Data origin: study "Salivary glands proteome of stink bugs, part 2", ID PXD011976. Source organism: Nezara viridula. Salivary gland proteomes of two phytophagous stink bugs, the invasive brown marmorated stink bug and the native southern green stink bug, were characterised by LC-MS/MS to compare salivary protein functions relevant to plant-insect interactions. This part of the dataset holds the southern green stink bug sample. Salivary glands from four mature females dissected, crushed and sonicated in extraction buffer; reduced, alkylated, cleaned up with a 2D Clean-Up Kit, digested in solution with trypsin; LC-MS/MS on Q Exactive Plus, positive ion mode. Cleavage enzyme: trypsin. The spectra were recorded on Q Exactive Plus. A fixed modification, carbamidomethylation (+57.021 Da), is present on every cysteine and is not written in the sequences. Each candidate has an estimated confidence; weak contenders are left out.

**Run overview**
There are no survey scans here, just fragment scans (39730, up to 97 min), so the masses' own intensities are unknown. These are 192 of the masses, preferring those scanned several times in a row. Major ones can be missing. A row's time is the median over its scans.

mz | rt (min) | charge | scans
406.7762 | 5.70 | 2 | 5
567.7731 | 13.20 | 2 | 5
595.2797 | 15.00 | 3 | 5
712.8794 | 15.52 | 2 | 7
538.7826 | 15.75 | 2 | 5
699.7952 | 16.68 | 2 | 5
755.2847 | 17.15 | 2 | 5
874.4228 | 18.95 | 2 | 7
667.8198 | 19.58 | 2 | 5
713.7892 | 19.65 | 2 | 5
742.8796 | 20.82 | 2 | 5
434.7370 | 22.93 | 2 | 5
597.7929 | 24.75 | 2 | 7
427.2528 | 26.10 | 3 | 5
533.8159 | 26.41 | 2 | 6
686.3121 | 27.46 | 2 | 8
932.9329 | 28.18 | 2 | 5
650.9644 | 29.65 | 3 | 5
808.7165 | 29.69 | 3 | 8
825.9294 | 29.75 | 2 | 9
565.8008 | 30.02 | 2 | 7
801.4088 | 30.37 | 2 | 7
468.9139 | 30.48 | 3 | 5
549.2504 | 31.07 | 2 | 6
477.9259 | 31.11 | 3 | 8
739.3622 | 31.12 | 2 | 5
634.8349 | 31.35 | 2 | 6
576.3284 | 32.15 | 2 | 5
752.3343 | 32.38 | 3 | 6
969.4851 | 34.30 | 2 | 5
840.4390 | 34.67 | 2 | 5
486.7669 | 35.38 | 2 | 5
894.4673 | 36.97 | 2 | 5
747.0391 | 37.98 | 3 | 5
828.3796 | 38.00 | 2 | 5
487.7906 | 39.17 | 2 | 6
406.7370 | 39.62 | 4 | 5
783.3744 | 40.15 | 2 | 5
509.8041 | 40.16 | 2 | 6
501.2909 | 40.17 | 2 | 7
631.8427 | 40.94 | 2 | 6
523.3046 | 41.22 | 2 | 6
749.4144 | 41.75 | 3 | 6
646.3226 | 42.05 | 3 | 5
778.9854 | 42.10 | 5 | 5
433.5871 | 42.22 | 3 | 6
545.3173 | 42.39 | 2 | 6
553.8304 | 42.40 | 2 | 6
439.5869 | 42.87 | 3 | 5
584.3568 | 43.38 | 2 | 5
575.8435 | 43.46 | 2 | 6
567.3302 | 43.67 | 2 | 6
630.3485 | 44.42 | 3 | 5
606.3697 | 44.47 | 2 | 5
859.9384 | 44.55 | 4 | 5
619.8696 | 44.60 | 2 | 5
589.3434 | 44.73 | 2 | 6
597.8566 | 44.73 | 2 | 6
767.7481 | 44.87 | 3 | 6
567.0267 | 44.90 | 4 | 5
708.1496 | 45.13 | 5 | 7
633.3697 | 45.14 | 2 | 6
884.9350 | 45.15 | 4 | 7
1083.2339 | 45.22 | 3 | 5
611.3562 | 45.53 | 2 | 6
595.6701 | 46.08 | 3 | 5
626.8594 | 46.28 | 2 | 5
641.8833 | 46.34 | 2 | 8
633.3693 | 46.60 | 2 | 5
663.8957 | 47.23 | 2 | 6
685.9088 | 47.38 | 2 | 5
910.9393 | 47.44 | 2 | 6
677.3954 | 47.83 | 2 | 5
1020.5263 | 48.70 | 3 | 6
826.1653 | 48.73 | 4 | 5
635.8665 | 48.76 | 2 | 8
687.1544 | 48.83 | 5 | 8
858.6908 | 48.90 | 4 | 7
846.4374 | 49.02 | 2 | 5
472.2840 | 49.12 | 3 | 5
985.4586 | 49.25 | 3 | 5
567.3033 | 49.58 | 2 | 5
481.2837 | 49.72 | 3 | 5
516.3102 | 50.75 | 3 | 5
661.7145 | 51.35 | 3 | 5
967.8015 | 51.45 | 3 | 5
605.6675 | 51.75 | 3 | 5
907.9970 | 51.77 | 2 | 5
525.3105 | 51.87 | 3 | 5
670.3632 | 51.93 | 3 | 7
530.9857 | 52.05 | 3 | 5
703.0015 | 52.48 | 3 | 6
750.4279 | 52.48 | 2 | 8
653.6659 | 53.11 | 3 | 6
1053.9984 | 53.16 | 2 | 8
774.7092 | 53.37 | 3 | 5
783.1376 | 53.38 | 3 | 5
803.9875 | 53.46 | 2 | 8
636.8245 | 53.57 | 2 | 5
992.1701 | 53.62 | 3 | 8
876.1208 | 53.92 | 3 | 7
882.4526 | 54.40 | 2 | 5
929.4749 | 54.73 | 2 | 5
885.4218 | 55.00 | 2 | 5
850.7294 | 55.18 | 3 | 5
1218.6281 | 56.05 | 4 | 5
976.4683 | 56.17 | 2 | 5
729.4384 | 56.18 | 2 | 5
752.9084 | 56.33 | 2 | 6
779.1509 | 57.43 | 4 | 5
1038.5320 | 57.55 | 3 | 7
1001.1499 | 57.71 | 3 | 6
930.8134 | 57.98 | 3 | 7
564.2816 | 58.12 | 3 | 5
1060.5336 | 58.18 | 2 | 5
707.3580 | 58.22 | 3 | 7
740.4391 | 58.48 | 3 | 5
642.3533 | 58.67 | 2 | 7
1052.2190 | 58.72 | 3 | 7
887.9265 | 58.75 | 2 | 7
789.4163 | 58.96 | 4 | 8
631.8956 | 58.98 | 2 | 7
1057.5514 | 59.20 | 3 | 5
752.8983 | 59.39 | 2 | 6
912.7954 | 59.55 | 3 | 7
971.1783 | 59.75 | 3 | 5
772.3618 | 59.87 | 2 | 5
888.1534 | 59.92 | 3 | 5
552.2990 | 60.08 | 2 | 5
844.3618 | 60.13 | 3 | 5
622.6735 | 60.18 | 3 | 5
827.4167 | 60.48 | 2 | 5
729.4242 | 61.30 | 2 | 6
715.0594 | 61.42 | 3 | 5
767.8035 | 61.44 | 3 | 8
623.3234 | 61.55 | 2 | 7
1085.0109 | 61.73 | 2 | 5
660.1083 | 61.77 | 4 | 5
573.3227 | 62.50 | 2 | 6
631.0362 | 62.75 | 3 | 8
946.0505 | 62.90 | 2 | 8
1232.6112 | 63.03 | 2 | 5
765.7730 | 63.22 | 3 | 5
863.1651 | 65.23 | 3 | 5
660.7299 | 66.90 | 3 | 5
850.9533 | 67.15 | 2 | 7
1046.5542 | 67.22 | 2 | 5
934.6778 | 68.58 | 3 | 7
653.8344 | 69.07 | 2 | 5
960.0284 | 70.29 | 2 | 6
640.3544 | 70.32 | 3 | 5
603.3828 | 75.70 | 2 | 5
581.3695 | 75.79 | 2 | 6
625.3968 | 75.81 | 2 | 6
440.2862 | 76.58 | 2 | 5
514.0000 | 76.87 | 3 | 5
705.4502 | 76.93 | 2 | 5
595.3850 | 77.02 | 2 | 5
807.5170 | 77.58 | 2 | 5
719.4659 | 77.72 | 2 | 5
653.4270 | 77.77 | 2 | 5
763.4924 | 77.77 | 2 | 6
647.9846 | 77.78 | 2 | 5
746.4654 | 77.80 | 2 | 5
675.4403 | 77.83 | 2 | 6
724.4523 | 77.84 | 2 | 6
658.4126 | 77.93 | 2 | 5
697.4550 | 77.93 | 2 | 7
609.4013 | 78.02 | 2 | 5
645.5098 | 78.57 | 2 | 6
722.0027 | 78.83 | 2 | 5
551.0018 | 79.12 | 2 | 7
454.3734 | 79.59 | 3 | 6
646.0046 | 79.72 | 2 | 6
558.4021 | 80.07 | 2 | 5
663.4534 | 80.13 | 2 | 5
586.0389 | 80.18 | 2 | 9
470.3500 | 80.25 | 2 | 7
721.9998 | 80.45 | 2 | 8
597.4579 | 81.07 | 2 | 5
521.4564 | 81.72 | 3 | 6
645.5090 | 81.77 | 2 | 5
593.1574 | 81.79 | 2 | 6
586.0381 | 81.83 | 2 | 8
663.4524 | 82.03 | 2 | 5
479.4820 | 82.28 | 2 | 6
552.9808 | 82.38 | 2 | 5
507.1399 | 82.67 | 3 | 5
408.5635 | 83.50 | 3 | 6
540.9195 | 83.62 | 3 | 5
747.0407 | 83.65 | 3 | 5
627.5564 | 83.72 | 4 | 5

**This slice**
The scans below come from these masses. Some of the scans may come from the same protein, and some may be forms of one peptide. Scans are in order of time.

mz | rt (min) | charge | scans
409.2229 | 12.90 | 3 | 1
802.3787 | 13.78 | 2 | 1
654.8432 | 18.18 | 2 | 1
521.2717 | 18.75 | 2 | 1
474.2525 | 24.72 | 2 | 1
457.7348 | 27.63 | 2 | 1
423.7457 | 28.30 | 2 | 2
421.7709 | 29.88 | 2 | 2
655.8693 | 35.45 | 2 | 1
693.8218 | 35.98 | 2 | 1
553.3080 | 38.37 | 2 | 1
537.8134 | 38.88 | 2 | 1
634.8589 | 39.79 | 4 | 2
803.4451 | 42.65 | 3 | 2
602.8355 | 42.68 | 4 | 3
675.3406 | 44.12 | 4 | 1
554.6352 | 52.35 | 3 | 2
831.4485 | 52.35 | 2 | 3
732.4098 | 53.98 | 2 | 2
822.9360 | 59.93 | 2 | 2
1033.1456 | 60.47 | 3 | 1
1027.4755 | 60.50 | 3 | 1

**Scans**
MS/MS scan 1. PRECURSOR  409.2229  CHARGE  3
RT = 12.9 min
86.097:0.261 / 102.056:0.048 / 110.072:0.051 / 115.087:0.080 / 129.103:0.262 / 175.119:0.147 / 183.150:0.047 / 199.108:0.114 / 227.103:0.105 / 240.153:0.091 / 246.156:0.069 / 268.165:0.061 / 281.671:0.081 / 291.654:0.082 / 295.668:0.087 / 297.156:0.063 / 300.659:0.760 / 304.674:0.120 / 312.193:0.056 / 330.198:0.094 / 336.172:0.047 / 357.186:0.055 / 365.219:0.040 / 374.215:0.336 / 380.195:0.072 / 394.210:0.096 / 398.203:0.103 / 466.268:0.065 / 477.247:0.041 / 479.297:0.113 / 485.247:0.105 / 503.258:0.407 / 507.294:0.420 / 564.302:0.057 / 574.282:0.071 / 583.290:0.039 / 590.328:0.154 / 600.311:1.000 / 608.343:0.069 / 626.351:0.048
Putative peptide: EGKPLTPEQAR, very high
From: Ribosome assembly factor mrt4 (NEZAVI_LOCUS13506, A0A9P0MUU1)
Matched peaks:
mz,ion
86.097,Imm-L/I
102.056,a1
175.119,y1
199.108,TP internal
227.103,PE internal
246.156,y2
291.654,y5-H2O 2+
297.156,b3-H2O
300.659,y5 2+
304.674,b6-H2O 2+
312.193,PLT internal
357.186,y3-NH3
374.215,y3
394.210,b4-H2O
485.247,y4-H2O
503.258,y4
507.294,b5-H2O
583.290,y5-NH3
600.311,y5
608.343,b6-H2O
626.351,b6

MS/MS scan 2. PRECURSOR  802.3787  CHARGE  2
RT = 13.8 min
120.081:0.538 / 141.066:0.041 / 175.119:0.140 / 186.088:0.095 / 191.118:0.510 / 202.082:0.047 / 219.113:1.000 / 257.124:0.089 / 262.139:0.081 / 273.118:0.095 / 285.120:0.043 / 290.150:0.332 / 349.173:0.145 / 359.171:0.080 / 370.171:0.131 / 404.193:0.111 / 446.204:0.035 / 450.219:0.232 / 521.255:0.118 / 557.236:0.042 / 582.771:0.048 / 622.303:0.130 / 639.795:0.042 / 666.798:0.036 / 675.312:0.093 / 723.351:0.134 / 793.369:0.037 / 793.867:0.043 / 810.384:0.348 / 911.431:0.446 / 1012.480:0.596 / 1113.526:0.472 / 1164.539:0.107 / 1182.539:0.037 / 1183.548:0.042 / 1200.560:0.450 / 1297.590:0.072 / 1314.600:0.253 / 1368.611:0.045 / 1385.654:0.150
Putative peptide: FAANSTTTSTTATSDK, very high
From: SAP domain-containing protein (NEZAVI_LOCUS5107, A0A9P0EAL3)
Matched peaks:
mz,ion
120.081,Imm-F
186.088,AN internal
191.118,a2
202.082,NS internal
219.113,b2
257.124,AAN internal
262.139,y2
273.118,ANS internal
290.150,b3
349.173,y3
404.193,b4
450.219,y4
521.255,y5
622.303,y6
675.312,b7-H2O
723.351,y7
793.369,parent-H2O 2+
793.867,parent-NH3 2+
810.384,y8
911.431,y9
1012.480,y10
1113.526,y11
1182.539,y12-H2O
1183.548,y12-H2O M+1
1200.560,y12
1314.600,y13
1368.611,y14-NH3

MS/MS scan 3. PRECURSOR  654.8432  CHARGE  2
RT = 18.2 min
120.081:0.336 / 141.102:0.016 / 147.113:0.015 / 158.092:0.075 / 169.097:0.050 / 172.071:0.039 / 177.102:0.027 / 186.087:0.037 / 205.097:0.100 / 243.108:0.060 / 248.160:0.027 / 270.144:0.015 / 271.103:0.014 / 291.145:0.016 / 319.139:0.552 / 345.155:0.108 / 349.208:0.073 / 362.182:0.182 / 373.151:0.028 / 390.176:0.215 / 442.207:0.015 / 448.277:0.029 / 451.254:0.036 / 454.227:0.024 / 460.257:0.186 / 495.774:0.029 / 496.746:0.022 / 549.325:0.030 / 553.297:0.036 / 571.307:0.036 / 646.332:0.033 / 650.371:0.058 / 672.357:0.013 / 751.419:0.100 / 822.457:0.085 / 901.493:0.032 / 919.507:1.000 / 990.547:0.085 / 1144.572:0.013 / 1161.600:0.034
Putative peptide: FGNAPATTTVTTK, very high
From: SAP domain-containing protein (NEZAVI_LOCUS5107, A0A9P0EAL3)
Matched peaks:
mz,ion
120.081,Imm-F
141.102,AP-CO internal
147.113,y1
158.092,NA-CO internal
169.097,AP internal
172.071,GN internal
177.102,a2
186.087,NA internal
205.097,b2
243.108,GNA internal
248.160,y2
270.144,PAT internal
291.145,a3
319.139,b3
349.208,y3
362.182,a4
373.151,b4-NH3
390.176,b4
448.277,y4
451.254,y9-H2O 2+
460.257,y9 2+
495.774,y10 2+
549.325,y5
571.307,PATTTV internal
646.332,parent-NH3 2+
650.371,y6
751.419,y7
822.457,y8
901.493,y9-H2O
919.507,y9
990.547,y10
1144.572,b12-H2O
1161.600,y12

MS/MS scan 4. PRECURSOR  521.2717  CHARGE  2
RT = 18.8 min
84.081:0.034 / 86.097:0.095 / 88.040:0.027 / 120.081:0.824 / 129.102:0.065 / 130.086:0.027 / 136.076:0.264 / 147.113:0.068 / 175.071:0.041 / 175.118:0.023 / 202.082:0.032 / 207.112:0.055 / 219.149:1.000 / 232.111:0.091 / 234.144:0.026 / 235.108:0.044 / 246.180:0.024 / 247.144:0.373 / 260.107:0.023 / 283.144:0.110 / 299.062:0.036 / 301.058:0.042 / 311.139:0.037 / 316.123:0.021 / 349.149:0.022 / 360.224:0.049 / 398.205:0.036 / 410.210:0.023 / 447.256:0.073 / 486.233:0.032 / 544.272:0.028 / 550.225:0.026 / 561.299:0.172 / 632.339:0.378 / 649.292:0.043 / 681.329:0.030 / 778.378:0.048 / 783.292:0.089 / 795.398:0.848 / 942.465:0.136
Putative peptide: VFYANSNVK, very high
From: F-ATPase delta subunit (NEZAVI_LOCUS3128, A0A9P0E967)
Matched peaks:
mz,ion
84.081,Imm-K-NH3
120.081,Imm-F
129.102,y1-H2O
130.086,y1-NH3
136.076,Imm-Y
147.113,y1
202.082,NS internal
207.112,YA-CO internal
219.149,a2
235.108,YA internal
246.180,y2
247.144,b2
283.144,FY-CO internal
311.139,FY internal
316.123,NSN internal
349.149,YAN internal
360.224,y3
398.205,y7 2+
410.210,b3
447.256,y4
544.272,y5-NH3
561.299,y5
632.339,y6
778.378,y7-NH3
795.398,y7
942.465,y8

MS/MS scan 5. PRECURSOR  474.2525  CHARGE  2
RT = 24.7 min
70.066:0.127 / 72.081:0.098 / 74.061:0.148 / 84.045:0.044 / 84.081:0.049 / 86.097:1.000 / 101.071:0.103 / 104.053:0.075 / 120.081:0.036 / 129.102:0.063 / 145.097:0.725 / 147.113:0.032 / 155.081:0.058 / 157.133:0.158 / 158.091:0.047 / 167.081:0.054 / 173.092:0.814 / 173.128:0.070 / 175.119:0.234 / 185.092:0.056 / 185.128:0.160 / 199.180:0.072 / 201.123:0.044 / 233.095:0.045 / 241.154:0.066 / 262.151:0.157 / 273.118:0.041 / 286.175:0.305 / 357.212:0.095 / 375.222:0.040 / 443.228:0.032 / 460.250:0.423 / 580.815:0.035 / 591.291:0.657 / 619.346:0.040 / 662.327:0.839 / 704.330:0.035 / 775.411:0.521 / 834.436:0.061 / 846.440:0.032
Putative peptide: TALAMGIDR, very high
From: Electron transfer flavoprotein subunit beta (NEZAVI_LOCUS3740, A0A9P0EFT0)
Matched peaks:
mz,ion
74.061,a1
86.097,Imm-L/I
104.053,Imm-M
145.097,a2
155.081,b2-H2O
157.133,AL-CO internal
158.091,y1-NH3
173.092,b2
175.119,y1
185.128,AL internal
273.118,y2-NH3
286.175,b3
357.212,b4
443.228,y4-NH3
460.250,y4
591.291,y5
662.327,y6
775.411,y7
846.440,y8

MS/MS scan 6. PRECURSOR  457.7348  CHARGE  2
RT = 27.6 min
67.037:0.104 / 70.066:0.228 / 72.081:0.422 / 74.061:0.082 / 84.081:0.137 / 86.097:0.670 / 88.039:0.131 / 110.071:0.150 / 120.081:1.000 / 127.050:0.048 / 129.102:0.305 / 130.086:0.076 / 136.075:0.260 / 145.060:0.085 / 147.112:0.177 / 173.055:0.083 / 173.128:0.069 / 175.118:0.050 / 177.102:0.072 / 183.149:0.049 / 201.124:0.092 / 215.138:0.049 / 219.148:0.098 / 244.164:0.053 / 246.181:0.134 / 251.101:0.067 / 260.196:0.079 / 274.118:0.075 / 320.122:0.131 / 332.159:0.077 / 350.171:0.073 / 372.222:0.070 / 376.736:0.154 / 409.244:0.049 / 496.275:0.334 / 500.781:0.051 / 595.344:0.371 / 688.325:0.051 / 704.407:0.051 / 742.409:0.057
Putative peptide: DGFVSYVK, very high
From: Ribosome assembly factor mrt4 (NEZAVI_LOCUS13506, A0A9P0MUU1)
Matched peaks:
mz,ion
72.081,Imm-V
84.081,Imm-K-NH3
88.039,a1
120.081,Imm-F
129.102,y1-H2O
130.086,y1-NH3
136.075,Imm-Y
145.060,a2
147.112,y1
173.055,b2
246.181,y2
251.101,SY internal
320.122,b3
332.159,VSY-H2O internal
350.171,VSY internal
409.244,y3
496.275,y4
595.344,y5
742.409,y6

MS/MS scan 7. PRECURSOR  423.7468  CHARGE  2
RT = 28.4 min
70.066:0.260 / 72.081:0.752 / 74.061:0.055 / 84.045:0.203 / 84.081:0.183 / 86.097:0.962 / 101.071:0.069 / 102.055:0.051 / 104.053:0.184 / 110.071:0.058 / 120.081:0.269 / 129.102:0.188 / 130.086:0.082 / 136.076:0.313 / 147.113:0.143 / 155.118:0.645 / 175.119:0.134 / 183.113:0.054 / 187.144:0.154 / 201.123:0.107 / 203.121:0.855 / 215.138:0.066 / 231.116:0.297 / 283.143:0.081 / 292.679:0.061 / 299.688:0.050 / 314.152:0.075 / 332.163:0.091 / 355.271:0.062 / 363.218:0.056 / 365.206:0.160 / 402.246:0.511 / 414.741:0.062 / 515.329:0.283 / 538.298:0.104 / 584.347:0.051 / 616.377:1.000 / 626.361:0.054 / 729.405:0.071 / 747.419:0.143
Putative peptide: VMTLGLGR, very high
From: Ribosome assembly factor mrt4 (NEZAVI_LOCUS13506, A0A9P0MUU1)
Matched peaks:
mz,ion
72.081,Imm-V
74.061,Imm-T
86.097,Imm-L/I
104.053,Imm-M
175.119,y1
187.144,TL-CO internal
203.121,a2
215.138,TL internal
231.116,b2
299.688,y6-H2O 2+
314.152,b3-H2O
332.163,b3
365.206,y7-H2O 2+
402.246,y4
414.741,parent-H2O 2+
515.329,y5
616.377,y6
729.405,y7-H2O
747.419,y7

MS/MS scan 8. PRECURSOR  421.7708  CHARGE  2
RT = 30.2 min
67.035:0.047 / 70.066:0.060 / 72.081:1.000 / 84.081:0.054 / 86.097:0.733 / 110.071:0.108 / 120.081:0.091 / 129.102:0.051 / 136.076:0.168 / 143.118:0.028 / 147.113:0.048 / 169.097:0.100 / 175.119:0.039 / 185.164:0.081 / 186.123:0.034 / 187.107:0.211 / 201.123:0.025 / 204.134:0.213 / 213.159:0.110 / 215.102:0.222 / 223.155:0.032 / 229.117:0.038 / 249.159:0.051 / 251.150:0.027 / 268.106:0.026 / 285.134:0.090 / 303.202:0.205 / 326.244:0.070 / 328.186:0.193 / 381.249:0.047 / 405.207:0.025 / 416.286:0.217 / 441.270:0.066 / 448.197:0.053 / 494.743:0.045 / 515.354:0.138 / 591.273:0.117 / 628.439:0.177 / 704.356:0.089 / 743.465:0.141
Putative peptide: VDLVIVGK, very high
From: Electron transfer flavoprotein subunit beta (NEZAVI_LOCUS3740, A0A9P0EFT0)
Matched peaks:
mz,ion
72.081,Imm-V
84.081,Imm-K-NH3
86.097,Imm-L/I
129.102,y1-H2O
147.113,y1
185.164,LV-CO internal
186.123,y2-H2O
187.107,a2
201.123,DL-CO internal
204.134,y2
213.159,LV internal
215.102,b2
229.117,DL internal
303.202,y3
326.244,LVI internal
328.186,b3
416.286,y4
441.270,DLVI internal
515.354,y5
628.439,y6
743.465,y7

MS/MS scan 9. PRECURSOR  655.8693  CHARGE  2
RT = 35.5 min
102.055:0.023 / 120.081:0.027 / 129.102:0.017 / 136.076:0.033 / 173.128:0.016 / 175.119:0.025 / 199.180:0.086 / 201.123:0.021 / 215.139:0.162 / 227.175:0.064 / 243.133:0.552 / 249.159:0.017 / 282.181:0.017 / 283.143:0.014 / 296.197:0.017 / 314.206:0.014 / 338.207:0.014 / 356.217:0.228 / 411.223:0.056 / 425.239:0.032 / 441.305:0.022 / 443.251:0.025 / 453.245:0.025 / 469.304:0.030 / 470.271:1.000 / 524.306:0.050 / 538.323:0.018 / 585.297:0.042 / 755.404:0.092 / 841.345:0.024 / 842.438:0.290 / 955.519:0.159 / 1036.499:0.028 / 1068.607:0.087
Putative peptide: IEILSVADPPTR, very high
From: Electron transfer flavoprotein subunit beta (NEZAVI_LOCUS3740, A0A9P0EFT0)
Matched peaks:
mz,ion
102.055,Imm-E
173.128,LS-CO internal
175.119,y1
199.180,IL-CO internal
201.123,LS internal
215.139,a2
227.175,IL internal
243.133,b2
296.197,ILS-H2O internal
314.206,ILS internal
338.207,b3-H2O
356.217,b3
441.305,a4
443.251,EILS internal
453.245,y4-NH3
469.304,b4
470.271,y4
538.323,b5-H2O
585.297,y5
755.404,y7
842.438,y8
955.519,y9
1068.607,y10

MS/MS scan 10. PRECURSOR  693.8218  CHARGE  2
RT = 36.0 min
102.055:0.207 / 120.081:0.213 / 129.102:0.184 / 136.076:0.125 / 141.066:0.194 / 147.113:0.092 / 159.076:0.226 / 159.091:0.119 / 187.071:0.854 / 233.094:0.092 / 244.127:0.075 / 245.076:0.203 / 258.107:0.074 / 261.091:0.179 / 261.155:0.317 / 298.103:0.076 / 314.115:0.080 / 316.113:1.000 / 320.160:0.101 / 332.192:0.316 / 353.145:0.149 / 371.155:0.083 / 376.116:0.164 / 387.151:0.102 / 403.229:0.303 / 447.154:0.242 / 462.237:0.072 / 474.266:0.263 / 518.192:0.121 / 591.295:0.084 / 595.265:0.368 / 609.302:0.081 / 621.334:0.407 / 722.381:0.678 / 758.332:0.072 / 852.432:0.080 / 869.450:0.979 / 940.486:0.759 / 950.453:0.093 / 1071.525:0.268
Putative peptide: ADEMAFTFAAANK, very high
From: F-ATPase delta subunit (NEZAVI_LOCUS3128, A0A9P0E967)
Matched peaks:
mz,ion
102.055,Imm-E
120.081,Imm-F
129.102,y1-H2O
147.113,y1
159.076,a2
187.071,b2
233.094,EM-CO internal
244.127,y2-NH3
245.076,DE internal
261.091,EM internal
261.155,y2
298.103,b3-H2O
316.113,b3
320.160,AFT internal
332.192,y3
376.116,DEM internal
403.229,y4
447.154,b4
462.237,y9-NH3 2+
474.266,y5
518.192,b5
621.334,y6
722.381,y7
869.450,y8
940.486,y9
1071.525,y10

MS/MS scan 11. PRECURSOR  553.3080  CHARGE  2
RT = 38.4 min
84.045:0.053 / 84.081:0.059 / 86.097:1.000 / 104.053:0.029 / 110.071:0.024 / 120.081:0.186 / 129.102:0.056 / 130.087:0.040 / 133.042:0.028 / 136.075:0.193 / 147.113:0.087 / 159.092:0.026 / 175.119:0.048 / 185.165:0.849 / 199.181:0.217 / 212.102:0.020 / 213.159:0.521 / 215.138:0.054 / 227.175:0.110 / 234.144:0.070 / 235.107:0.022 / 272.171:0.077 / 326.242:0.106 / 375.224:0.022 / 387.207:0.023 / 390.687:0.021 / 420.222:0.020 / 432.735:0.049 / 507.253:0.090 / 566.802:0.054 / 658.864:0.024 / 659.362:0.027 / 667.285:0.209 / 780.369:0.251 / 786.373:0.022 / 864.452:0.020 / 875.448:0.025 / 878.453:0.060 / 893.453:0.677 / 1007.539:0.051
Putative peptide: VILLCSWSK, very high
From: Ribosome assembly factor mrt4 (NEZAVI_LOCUS13506, A0A9P0MUU1)
Matched peaks:
mz,ion
84.081,Imm-K-NH3
86.097,Imm-L/I
129.102,y1-H2O
130.087,y1-NH3
133.042,Imm-C(cam)
147.113,y1
159.092,Imm-W
185.165,a2
199.181,IL-CO internal
213.159,b2
227.175,IL internal
234.144,y2
326.242,b3
387.207,LLC internal
390.687,y6 2+
420.222,y3
507.253,y4
667.285,y5
780.369,y6
875.448,y7-H2O
893.453,y7

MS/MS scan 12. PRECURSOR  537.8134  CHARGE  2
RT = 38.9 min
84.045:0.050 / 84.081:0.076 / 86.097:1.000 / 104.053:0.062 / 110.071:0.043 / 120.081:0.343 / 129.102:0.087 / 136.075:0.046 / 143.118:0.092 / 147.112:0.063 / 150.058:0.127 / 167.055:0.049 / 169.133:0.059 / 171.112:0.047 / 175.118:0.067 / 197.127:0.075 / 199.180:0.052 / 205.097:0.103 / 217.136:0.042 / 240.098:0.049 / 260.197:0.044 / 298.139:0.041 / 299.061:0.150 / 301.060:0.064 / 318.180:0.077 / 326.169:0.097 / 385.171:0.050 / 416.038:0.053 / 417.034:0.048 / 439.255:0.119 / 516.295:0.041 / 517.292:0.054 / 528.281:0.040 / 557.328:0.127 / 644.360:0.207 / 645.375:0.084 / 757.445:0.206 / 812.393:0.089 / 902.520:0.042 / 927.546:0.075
Putative peptide: FGILSPAEIK, very high
From: SAP domain-containing protein (NEZAVI_LOCUS5107, A0A9P0EAL3)
Matched peaks:
mz,ion
84.045,Imm-E-H2O
84.081,Imm-K-NH3
86.097,Imm-L/I
120.081,Imm-F
129.102,y1-H2O
143.118,GI-CO internal
147.112,y1
171.112,GI internal
205.097,b2
260.197,y2
298.139,PAE internal
318.180,b3
385.171,SPAE internal
557.328,y5
644.360,y6
757.445,y7
927.546,y9

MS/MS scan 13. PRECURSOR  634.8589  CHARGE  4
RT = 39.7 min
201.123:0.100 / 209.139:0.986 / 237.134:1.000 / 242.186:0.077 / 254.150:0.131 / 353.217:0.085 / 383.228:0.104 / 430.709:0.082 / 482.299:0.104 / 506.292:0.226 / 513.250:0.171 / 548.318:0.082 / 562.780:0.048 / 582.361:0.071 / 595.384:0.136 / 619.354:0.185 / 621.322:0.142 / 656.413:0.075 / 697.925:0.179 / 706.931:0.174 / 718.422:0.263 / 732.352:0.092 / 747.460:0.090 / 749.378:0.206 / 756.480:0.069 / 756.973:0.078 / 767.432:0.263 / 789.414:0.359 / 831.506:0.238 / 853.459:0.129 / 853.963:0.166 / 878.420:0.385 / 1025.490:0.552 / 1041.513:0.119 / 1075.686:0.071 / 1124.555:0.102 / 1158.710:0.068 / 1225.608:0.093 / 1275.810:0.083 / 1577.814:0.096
Putative peptide: HVPTLAVLKPGVVTVFEQDGSSKK, very high
From: F-ATPase delta subunit (NEZAVI_LOCUS3128, A0A9P0E967)
Matched peaks:
mz,ion
201.123,VT internal
209.139,a2
237.134,b2
242.186,LK internal
254.150,PGV internal
353.217,PGVV internal
383.228,PTLA internal
430.709,y8-H2O 2+
482.299,PTLAV internal
506.292,y5
513.250,y9 2+
548.318,b5
562.780,y10 2+
595.384,PTLAVL internal
619.354,b6
621.322,y6
656.413,b13 2+
697.925,b14-H2O 2+
706.931,b14 2+
718.422,b7
732.352,y7-NH3
747.460,b15-H2O 2+
749.378,y7
767.432,y22 3+
789.414,y15 2+
831.506,b8
853.459,y16 2+
853.963,y16 2+ M+1
878.420,y8
1025.490,y9
1124.555,y10
1225.608,y11
1577.814,y15

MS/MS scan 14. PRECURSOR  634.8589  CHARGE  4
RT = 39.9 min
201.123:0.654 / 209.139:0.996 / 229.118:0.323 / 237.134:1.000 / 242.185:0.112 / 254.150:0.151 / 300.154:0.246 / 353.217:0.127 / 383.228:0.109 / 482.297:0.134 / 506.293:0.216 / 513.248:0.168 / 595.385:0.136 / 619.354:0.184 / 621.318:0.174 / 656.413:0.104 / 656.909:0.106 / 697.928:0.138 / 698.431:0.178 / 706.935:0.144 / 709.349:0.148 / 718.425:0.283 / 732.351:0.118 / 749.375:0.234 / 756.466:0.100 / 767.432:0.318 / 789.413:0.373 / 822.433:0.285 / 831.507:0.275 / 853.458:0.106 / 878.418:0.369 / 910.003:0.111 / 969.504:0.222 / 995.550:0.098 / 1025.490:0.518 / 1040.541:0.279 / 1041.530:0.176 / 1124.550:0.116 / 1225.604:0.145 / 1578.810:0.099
Same precursor as scan 13 and at about the same time. Shared peaks include scan 13's y8, y9, y9 2+, y10, y11, y15 2+, y16 2+ and y22 3+.
Putative peptide: HVPTLAVLKPGVVTVFEQDGSSKK, very high
From: F-ATPase delta subunit (NEZAVI_LOCUS3128, A0A9P0E967)
Matched peaks:
mz,ion
201.123,VT internal
209.139,a2
237.134,b2
242.185,LK internal
254.150,PGV internal
353.217,PGVV internal
383.228,PTLA internal
482.297,PTLAV internal
506.293,y5
513.248,y9 2+
619.354,b6
621.318,y6
656.413,b13 2+
656.909,b13 2+ M+1
697.928,b14-H2O 2+
698.431,b14-H2O 2+ M+1
706.935,b14 2+
718.425,b7
732.351,y7-NH3
749.375,y7
756.466,b15 2+
767.432,y22 3+
789.413,y15 2+
831.507,b8
853.458,y16 2+
878.418,y8
910.003,y17 2+
1025.490,y9
1124.550,y10
1225.604,y11

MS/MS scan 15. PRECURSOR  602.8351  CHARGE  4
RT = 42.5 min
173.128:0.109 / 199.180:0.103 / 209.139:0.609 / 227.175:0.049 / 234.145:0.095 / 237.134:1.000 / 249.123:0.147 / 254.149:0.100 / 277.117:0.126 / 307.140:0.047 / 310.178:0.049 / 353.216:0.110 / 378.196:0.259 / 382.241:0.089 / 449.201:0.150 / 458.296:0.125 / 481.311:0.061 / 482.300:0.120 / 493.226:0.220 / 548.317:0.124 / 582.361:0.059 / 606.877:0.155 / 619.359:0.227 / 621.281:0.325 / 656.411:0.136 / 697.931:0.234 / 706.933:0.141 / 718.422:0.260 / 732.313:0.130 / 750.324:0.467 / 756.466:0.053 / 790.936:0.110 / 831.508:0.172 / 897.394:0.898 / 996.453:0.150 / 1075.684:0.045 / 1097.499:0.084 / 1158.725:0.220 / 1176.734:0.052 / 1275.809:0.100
Relative to scan 13, the neutral mass is about 128.10 Da lighter. Shared peaks include that scan's b2, b5, b6, b7, b8, b13 2+ and b14 2+. Moved by the same mass: scan 13's y5 to 378.196 (y4 here), y6 to 493.226 (y5 here), y7 to 621.281 (y6 here), y8 to 750.324 (y7 here), y9 to 897.394 (y8 here).
Putative peptide: HVPTLAVLKPGVVTVFEQDGSSK, very high
From: F-ATPase delta subunit (NEZAVI_LOCUS3128, A0A9P0E967)
Matched peaks:
mz,ion
209.139,a2
234.145,y2
237.134,b2
249.123,FE-CO internal
254.149,PGV internal
277.117,FE internal
310.178,b6 2+
353.216,PGVV internal
378.196,y4
382.241,KPGV internal
449.201,y8 2+
493.226,y5
548.317,b5
606.877,b12 2+
619.359,b6
621.281,y6
656.411,b13 2+
697.931,b14-H2O 2+
706.933,b14 2+
718.422,b7
732.313,y7-H2O
750.324,y7
756.466,b15 2+
831.508,b8
897.394,y8
996.453,y9
1097.499,y10

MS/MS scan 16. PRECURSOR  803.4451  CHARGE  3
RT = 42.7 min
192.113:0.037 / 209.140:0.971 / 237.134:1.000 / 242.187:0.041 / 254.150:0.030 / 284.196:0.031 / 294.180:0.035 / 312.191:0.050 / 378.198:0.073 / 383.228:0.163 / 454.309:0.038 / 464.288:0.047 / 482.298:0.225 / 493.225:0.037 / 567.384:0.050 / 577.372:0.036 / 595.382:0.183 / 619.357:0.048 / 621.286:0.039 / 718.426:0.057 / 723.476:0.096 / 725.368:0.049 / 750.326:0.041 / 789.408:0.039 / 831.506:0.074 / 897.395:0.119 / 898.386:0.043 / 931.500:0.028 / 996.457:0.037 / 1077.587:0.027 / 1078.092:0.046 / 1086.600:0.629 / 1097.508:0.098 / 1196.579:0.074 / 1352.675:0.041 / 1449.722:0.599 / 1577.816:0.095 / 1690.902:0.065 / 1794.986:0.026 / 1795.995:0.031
The same neutral mass as scan 15, in a different charge state and at about the same time. The peaks in common include that scan's b8, y4, y5, y6, y7, y8, y9 and y10.
Putative peptide: HVPTLAVLKPGVVTVFEQDGSSK, very high
From: F-ATPase delta subunit (NEZAVI_LOCUS3128, A0A9P0E967)
Matched peaks:
mz,ion
209.140,a2
237.134,b2
242.187,LK internal
254.150,PGV internal
284.196,LAV internal
294.180,PTL-H2O internal
312.191,PTL internal
378.198,y4
383.228,PTLA internal
482.298,PTLAV internal
493.225,y5
595.382,PTLAVL internal
619.357,b6
621.286,y6
718.426,b7
725.368,y14 2+
750.326,y7
789.408,y15 2+
831.506,b8
897.395,y8
996.457,y9
1077.587,y21-H2O 2+
1078.092,y21-NH3 2+
1086.600,y21 2+
1097.508,y10
1196.579,y11
1352.675,y13
1449.722,y14
1577.816,y15
1690.902,y16

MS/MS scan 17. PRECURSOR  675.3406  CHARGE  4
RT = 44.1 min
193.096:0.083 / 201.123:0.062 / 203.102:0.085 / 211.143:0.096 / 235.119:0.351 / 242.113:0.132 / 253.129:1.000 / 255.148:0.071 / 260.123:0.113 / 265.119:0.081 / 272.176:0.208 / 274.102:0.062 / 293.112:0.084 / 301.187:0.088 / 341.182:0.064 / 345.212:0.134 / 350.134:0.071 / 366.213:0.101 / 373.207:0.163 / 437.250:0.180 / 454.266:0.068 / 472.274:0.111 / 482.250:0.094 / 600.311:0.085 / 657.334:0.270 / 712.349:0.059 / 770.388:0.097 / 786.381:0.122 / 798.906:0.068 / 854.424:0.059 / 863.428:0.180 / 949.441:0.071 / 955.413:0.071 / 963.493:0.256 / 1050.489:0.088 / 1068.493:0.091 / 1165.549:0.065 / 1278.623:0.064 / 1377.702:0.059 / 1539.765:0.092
Putative peptide: no reliable match

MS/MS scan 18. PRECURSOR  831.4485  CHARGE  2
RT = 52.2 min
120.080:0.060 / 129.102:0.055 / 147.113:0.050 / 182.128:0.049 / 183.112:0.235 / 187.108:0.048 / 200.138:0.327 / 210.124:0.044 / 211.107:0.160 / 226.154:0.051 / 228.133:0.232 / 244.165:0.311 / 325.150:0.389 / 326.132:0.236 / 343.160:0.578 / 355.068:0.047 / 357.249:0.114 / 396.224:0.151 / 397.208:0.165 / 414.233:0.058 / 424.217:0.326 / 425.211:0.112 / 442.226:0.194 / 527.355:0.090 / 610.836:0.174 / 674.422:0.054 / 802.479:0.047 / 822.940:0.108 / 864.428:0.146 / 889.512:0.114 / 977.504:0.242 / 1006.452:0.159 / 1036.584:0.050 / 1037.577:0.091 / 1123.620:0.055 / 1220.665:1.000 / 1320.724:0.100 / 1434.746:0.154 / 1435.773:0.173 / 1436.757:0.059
Putative peptide: QVDVPSFSGAFGILPK, very high
From: F-ATPase delta subunit (NEZAVI_LOCUS3128, A0A9P0E967)
Matched peaks:
mz,ion
120.080,Imm-F
129.102,y1-H2O
147.113,y1
200.138,a2
210.124,b2-H2O
211.107,b2-NH3
226.154,y2-H2O
228.133,b2
244.165,y2
325.150,b3-H2O
326.132,b3-NH3
343.160,b3
357.249,y3
414.233,a4
424.217,b4-H2O
442.226,b4
527.355,y5
610.836,y12 2+
674.422,y6
802.479,y8
822.940,parent-NH3 2+
889.512,y9
1036.584,y10
1123.620,y11
1220.665,y12
1434.746,y14

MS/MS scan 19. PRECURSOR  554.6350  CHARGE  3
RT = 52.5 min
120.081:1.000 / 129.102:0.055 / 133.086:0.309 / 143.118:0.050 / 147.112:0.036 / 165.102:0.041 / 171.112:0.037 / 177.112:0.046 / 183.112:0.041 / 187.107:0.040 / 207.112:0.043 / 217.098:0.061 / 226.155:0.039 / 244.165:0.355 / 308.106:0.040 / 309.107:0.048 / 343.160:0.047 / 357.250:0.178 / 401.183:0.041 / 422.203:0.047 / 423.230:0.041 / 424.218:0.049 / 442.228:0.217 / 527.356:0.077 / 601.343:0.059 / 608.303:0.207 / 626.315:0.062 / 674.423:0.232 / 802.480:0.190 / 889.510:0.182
The same neutral mass as scan 18, at another charge and at about the same time. The peaks in common include scan 18's b4, y1, y2, y3, y5, y6, y8 and y9.
Putative peptide: QVDVPSFSGAFGILPK, very high
From: F-ATPase delta subunit (NEZAVI_LOCUS3128, A0A9P0E967)
Matched peaks:
mz,ion
120.081,Imm-F
129.102,y1-H2O
143.118,GI-CO internal
147.112,y1
171.112,GI internal
226.155,y2-H2O
244.165,y2
343.160,b3
357.250,y3
424.218,b4-H2O
442.228,b4
527.356,y5
608.303,b6-H2O
626.315,b6
674.423,y6
802.480,y8
889.510,y9

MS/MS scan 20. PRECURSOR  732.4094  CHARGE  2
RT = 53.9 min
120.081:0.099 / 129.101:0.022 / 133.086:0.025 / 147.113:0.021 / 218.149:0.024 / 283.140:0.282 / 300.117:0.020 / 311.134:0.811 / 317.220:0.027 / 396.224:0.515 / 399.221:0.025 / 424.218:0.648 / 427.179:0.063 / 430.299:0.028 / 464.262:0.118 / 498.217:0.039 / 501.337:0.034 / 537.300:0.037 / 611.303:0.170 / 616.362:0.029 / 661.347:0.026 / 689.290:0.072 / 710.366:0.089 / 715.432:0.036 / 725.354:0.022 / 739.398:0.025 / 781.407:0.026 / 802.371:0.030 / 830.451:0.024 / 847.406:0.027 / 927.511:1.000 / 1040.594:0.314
Putative peptide: [Gln->pyro-Glu]-QAGAILPDVDALVAK, very high
From: Electron transfer flavoprotein subunit beta (NEZAVI_LOCUS3740, A0A9P0EFT0)
Matched peaks:
mz,ion
129.101,y1-H2O
147.113,y1
218.149,y2
283.140,a4
311.134,b4
317.220,y3
396.224,a5
399.221,VDAL internal
424.218,b5
427.179,PDVD internal
430.299,y4
464.262,y9 2+
498.217,PDVDA internal
501.337,y5
537.300,b6
611.303,PDVDAL internal
616.362,y6
715.432,y7
830.451,y8
927.511,y9
1040.594,y10

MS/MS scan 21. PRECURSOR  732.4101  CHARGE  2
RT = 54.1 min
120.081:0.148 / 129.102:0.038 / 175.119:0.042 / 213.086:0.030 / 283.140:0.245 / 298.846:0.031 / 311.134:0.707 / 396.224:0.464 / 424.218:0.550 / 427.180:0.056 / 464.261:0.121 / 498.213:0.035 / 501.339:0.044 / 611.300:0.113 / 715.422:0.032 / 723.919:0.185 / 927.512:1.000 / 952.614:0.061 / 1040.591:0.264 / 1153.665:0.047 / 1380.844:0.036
Same precursor as scan 20 and at about the same time. Recurring here: scan 20's b4, b5, y5, y7, y9, y9 2+ and y10.
Putative peptide: [Gln->pyro-Glu]-QAGAILPDVDALVAK, high
From: Electron transfer flavoprotein subunit beta (NEZAVI_LOCUS3740, A0A9P0EFT0)
Matched peaks:
mz,ion
129.102,y1-H2O
213.086,PD internal
283.140,a4
311.134,b4
396.224,a5
424.218,b5
427.180,PDVD internal
464.261,y9 2+
501.339,y5
611.300,PDVDAL internal
715.422,y7
927.512,y9
1040.591,y10
1153.665,y11

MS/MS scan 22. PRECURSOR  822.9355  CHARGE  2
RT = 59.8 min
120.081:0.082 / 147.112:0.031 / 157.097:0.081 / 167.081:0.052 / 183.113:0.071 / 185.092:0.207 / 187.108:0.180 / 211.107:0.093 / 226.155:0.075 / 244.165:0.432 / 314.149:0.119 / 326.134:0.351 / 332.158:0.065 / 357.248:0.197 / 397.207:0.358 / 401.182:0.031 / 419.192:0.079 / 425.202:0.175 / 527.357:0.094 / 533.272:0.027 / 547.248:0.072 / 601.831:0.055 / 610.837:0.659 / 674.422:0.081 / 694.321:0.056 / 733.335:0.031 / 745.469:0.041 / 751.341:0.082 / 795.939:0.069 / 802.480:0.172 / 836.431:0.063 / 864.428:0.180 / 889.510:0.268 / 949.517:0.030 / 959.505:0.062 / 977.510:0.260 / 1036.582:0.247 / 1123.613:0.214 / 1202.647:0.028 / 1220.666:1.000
Against scan 18, the neutral mass is about 17.03 Da lighter. Recurring here: scan 18's y5, y6, y8, y9, y10, y11, y12 and y12 2+. Moved by the same mass: that scan's b2 to 211.107, b3 to 326.134, b4 to 425.202.
Putative peptide: [Gln->pyro-Glu]-QVDVPSFSGAFGILPK, very high
From: F-ATPase delta subunit (NEZAVI_LOCUS3128, A0A9P0E967)
Matched peaks:
mz,ion
120.081,Imm-F
147.112,y1
157.097,PS-CO internal
167.081,PS-H2O internal
183.113,a2
185.092,PS internal
211.107,b2
226.155,y2-H2O
244.165,y2
314.149,PSF-H2O internal
326.134,b3
332.158,PSF internal
357.248,y3
397.207,a4
419.192,PSFS internal
425.202,b4
527.357,y5
547.248,PSFSGA internal
601.831,y12-H2O 2+
610.837,y12 2+
674.422,y6
802.480,y8
889.510,y9
1036.582,y10
1123.613,y11
1202.647,y12-H2O
1220.666,y12

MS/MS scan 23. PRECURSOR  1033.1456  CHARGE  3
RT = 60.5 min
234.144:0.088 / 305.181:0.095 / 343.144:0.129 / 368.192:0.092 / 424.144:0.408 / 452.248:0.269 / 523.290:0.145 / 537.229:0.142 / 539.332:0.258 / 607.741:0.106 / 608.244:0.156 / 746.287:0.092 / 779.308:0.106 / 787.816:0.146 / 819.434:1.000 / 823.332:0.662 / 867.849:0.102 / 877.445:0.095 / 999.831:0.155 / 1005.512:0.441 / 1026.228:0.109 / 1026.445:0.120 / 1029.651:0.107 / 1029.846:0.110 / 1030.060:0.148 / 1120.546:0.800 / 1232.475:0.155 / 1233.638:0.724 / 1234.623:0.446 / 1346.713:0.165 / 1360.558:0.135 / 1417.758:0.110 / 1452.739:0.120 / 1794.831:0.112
Putative peptide: QAIDDDCNQTAQM[Oxidation]TAAILDWPQAAFASK at M+1, high
From: Electron transfer flavoprotein subunit beta (NEZAVI_LOCUS3740, A0A9P0EFT0)
Matched peaks:
mz,ion
234.144,y2
305.181,y3
368.192,PQAA internal
452.248,y4
523.290,y5
819.434,y8
1005.512,y9
1120.546,y10
1232.475,b11
1233.638,y11
1346.713,y12
1360.558,b12
1417.758,y13

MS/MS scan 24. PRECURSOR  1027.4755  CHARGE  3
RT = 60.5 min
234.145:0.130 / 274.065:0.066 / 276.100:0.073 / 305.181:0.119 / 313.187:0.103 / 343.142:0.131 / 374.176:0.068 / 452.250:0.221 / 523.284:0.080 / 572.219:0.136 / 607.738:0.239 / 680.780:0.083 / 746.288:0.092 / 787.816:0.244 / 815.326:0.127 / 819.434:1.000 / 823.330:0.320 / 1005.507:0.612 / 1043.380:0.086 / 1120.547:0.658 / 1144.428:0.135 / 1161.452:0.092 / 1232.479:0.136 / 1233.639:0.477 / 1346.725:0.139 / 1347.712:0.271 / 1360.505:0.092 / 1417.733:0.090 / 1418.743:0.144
Putative peptide: QAIDDDCNQTAQMTAAILDWPQAAFASK, high
From: Electron transfer flavoprotein subunit beta (NEZAVI_LOCUS3740, A0A9P0EFT0)
Matched peaks:
mz,ion
234.145,y2
305.181,y3
313.187,b3
452.250,y4
523.284,y5
819.434,y8
1005.507,y9
1043.380,b9-NH3
1120.547,y10
1144.428,b10-NH3
1161.452,b10
1232.479,b11
1233.639,y11
1346.725,y12
1417.733,y13
1418.743,y13 M+1

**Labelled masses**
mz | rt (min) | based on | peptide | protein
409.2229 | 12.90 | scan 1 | EGKPLTPEQAR | Ribosome assembly factor mrt4 (A0A9P0MUU1)
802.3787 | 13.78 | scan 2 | FAANSTTTSTTATSDK | SAP domain-containing protein (A0A9P0EAL3)
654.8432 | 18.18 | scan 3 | FGNAPATTTVTTK | SAP domain-containing protein (A0A9P0EAL3)
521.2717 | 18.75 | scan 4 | VFYANSNVK | F-ATPase delta subunit (A0A9P0E967)
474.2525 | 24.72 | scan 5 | TALAMGIDR | Electron transfer flavoprotein subunit beta (A0A9P0EFT0)
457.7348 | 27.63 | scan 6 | DGFVSYVK | Ribosome assembly factor mrt4 (A0A9P0MUU1)
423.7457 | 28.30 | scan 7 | VMTLGLGR | Ribosome assembly factor mrt4 (A0A9P0MUU1)
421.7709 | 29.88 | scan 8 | VDLVIVGK | Electron transfer flavoprotein subunit beta (A0A9P0EFT0)
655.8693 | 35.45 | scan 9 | IEILSVADPPTR | Electron transfer flavoprotein subunit beta (A0A9P0EFT0)
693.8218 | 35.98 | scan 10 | ADEMAFTFAAANK | F-ATPase delta subunit (A0A9P0E967)
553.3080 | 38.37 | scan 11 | VILLCSWSK | Ribosome assembly factor mrt4 (A0A9P0MUU1)
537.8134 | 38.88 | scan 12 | FGILSPAEIK | SAP domain-containing protein (A0A9P0EAL3)
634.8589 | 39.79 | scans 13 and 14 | HVPTLAVLKPGVVTVFEQDGSSKK | F-ATPase delta subunit (A0A9P0E967)
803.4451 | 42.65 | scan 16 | HVPTLAVLKPGVVTVFEQDGSSK | F-ATPase delta subunit (A0A9P0E967)
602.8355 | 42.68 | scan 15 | HVPTLAVLKPGVVTVFEQDGSSK | F-ATPase delta subunit (A0A9P0E967)
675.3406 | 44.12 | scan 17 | unknown | -
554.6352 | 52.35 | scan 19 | QVDVPSFSGAFGILPK | F-ATPase delta subunit (A0A9P0E967)
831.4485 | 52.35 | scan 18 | QVDVPSFSGAFGILPK | F-ATPase delta subunit (A0A9P0E967)
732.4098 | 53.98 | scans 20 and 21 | [Gln->pyro-Glu]-QAGAILPDVDALVAK | Electron transfer flavoprotein subunit beta (A0A9P0EFT0)
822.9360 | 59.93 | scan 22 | [Gln->pyro-Glu]-QVDVPSFSGAFGILPK | F-ATPase delta subunit (A0A9P0E967)
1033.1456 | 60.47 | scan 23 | QAIDDDCNQTAQM[Oxidation]TAAILDWPQAAFASK at M+1 | Electron transfer flavoprotein subunit beta (A0A9P0EFT0)
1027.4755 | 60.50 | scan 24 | QAIDDDCNQTAQMTAAILDWPQAAFASK | Electron transfer flavoprotein subunit beta (A0A9P0EFT0)

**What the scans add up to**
- Scans 1, 6, 7 and 11: 4 peptides of Ribosome assembly factor mrt4 (NEZAVI_LOCUS13506, A0A9P0MUU1). These scans cover residues 73-80, 179-189 and 203-219 of its 242 residues.
- Scans 2, 3 and 12: 3 peptides of SAP domain-containing protein (NEZAVI_LOCUS5107, A0A9P0EAL3). These scans cover residues 192-207, 223-232 and 246-258 of its 299 residues.
- Scans 4, 10, 13, 14, 15, 16, 18, 19 and 22: 5 peptides of F-ATPase delta subunit (NEZAVI_LOCUS3128, A0A9P0E967). These scans cover residues 28-89 of its 160 residues.
- Scans 5, 8, 9, 20, 21, 23 and 24: 5 peptides of Electron transfer flavoprotein subunit beta (NEZAVI_LOCUS3740, A0A9P0EFT0). These scans cover residues 75-83, 115-150 and 220-246 of its 253 residues.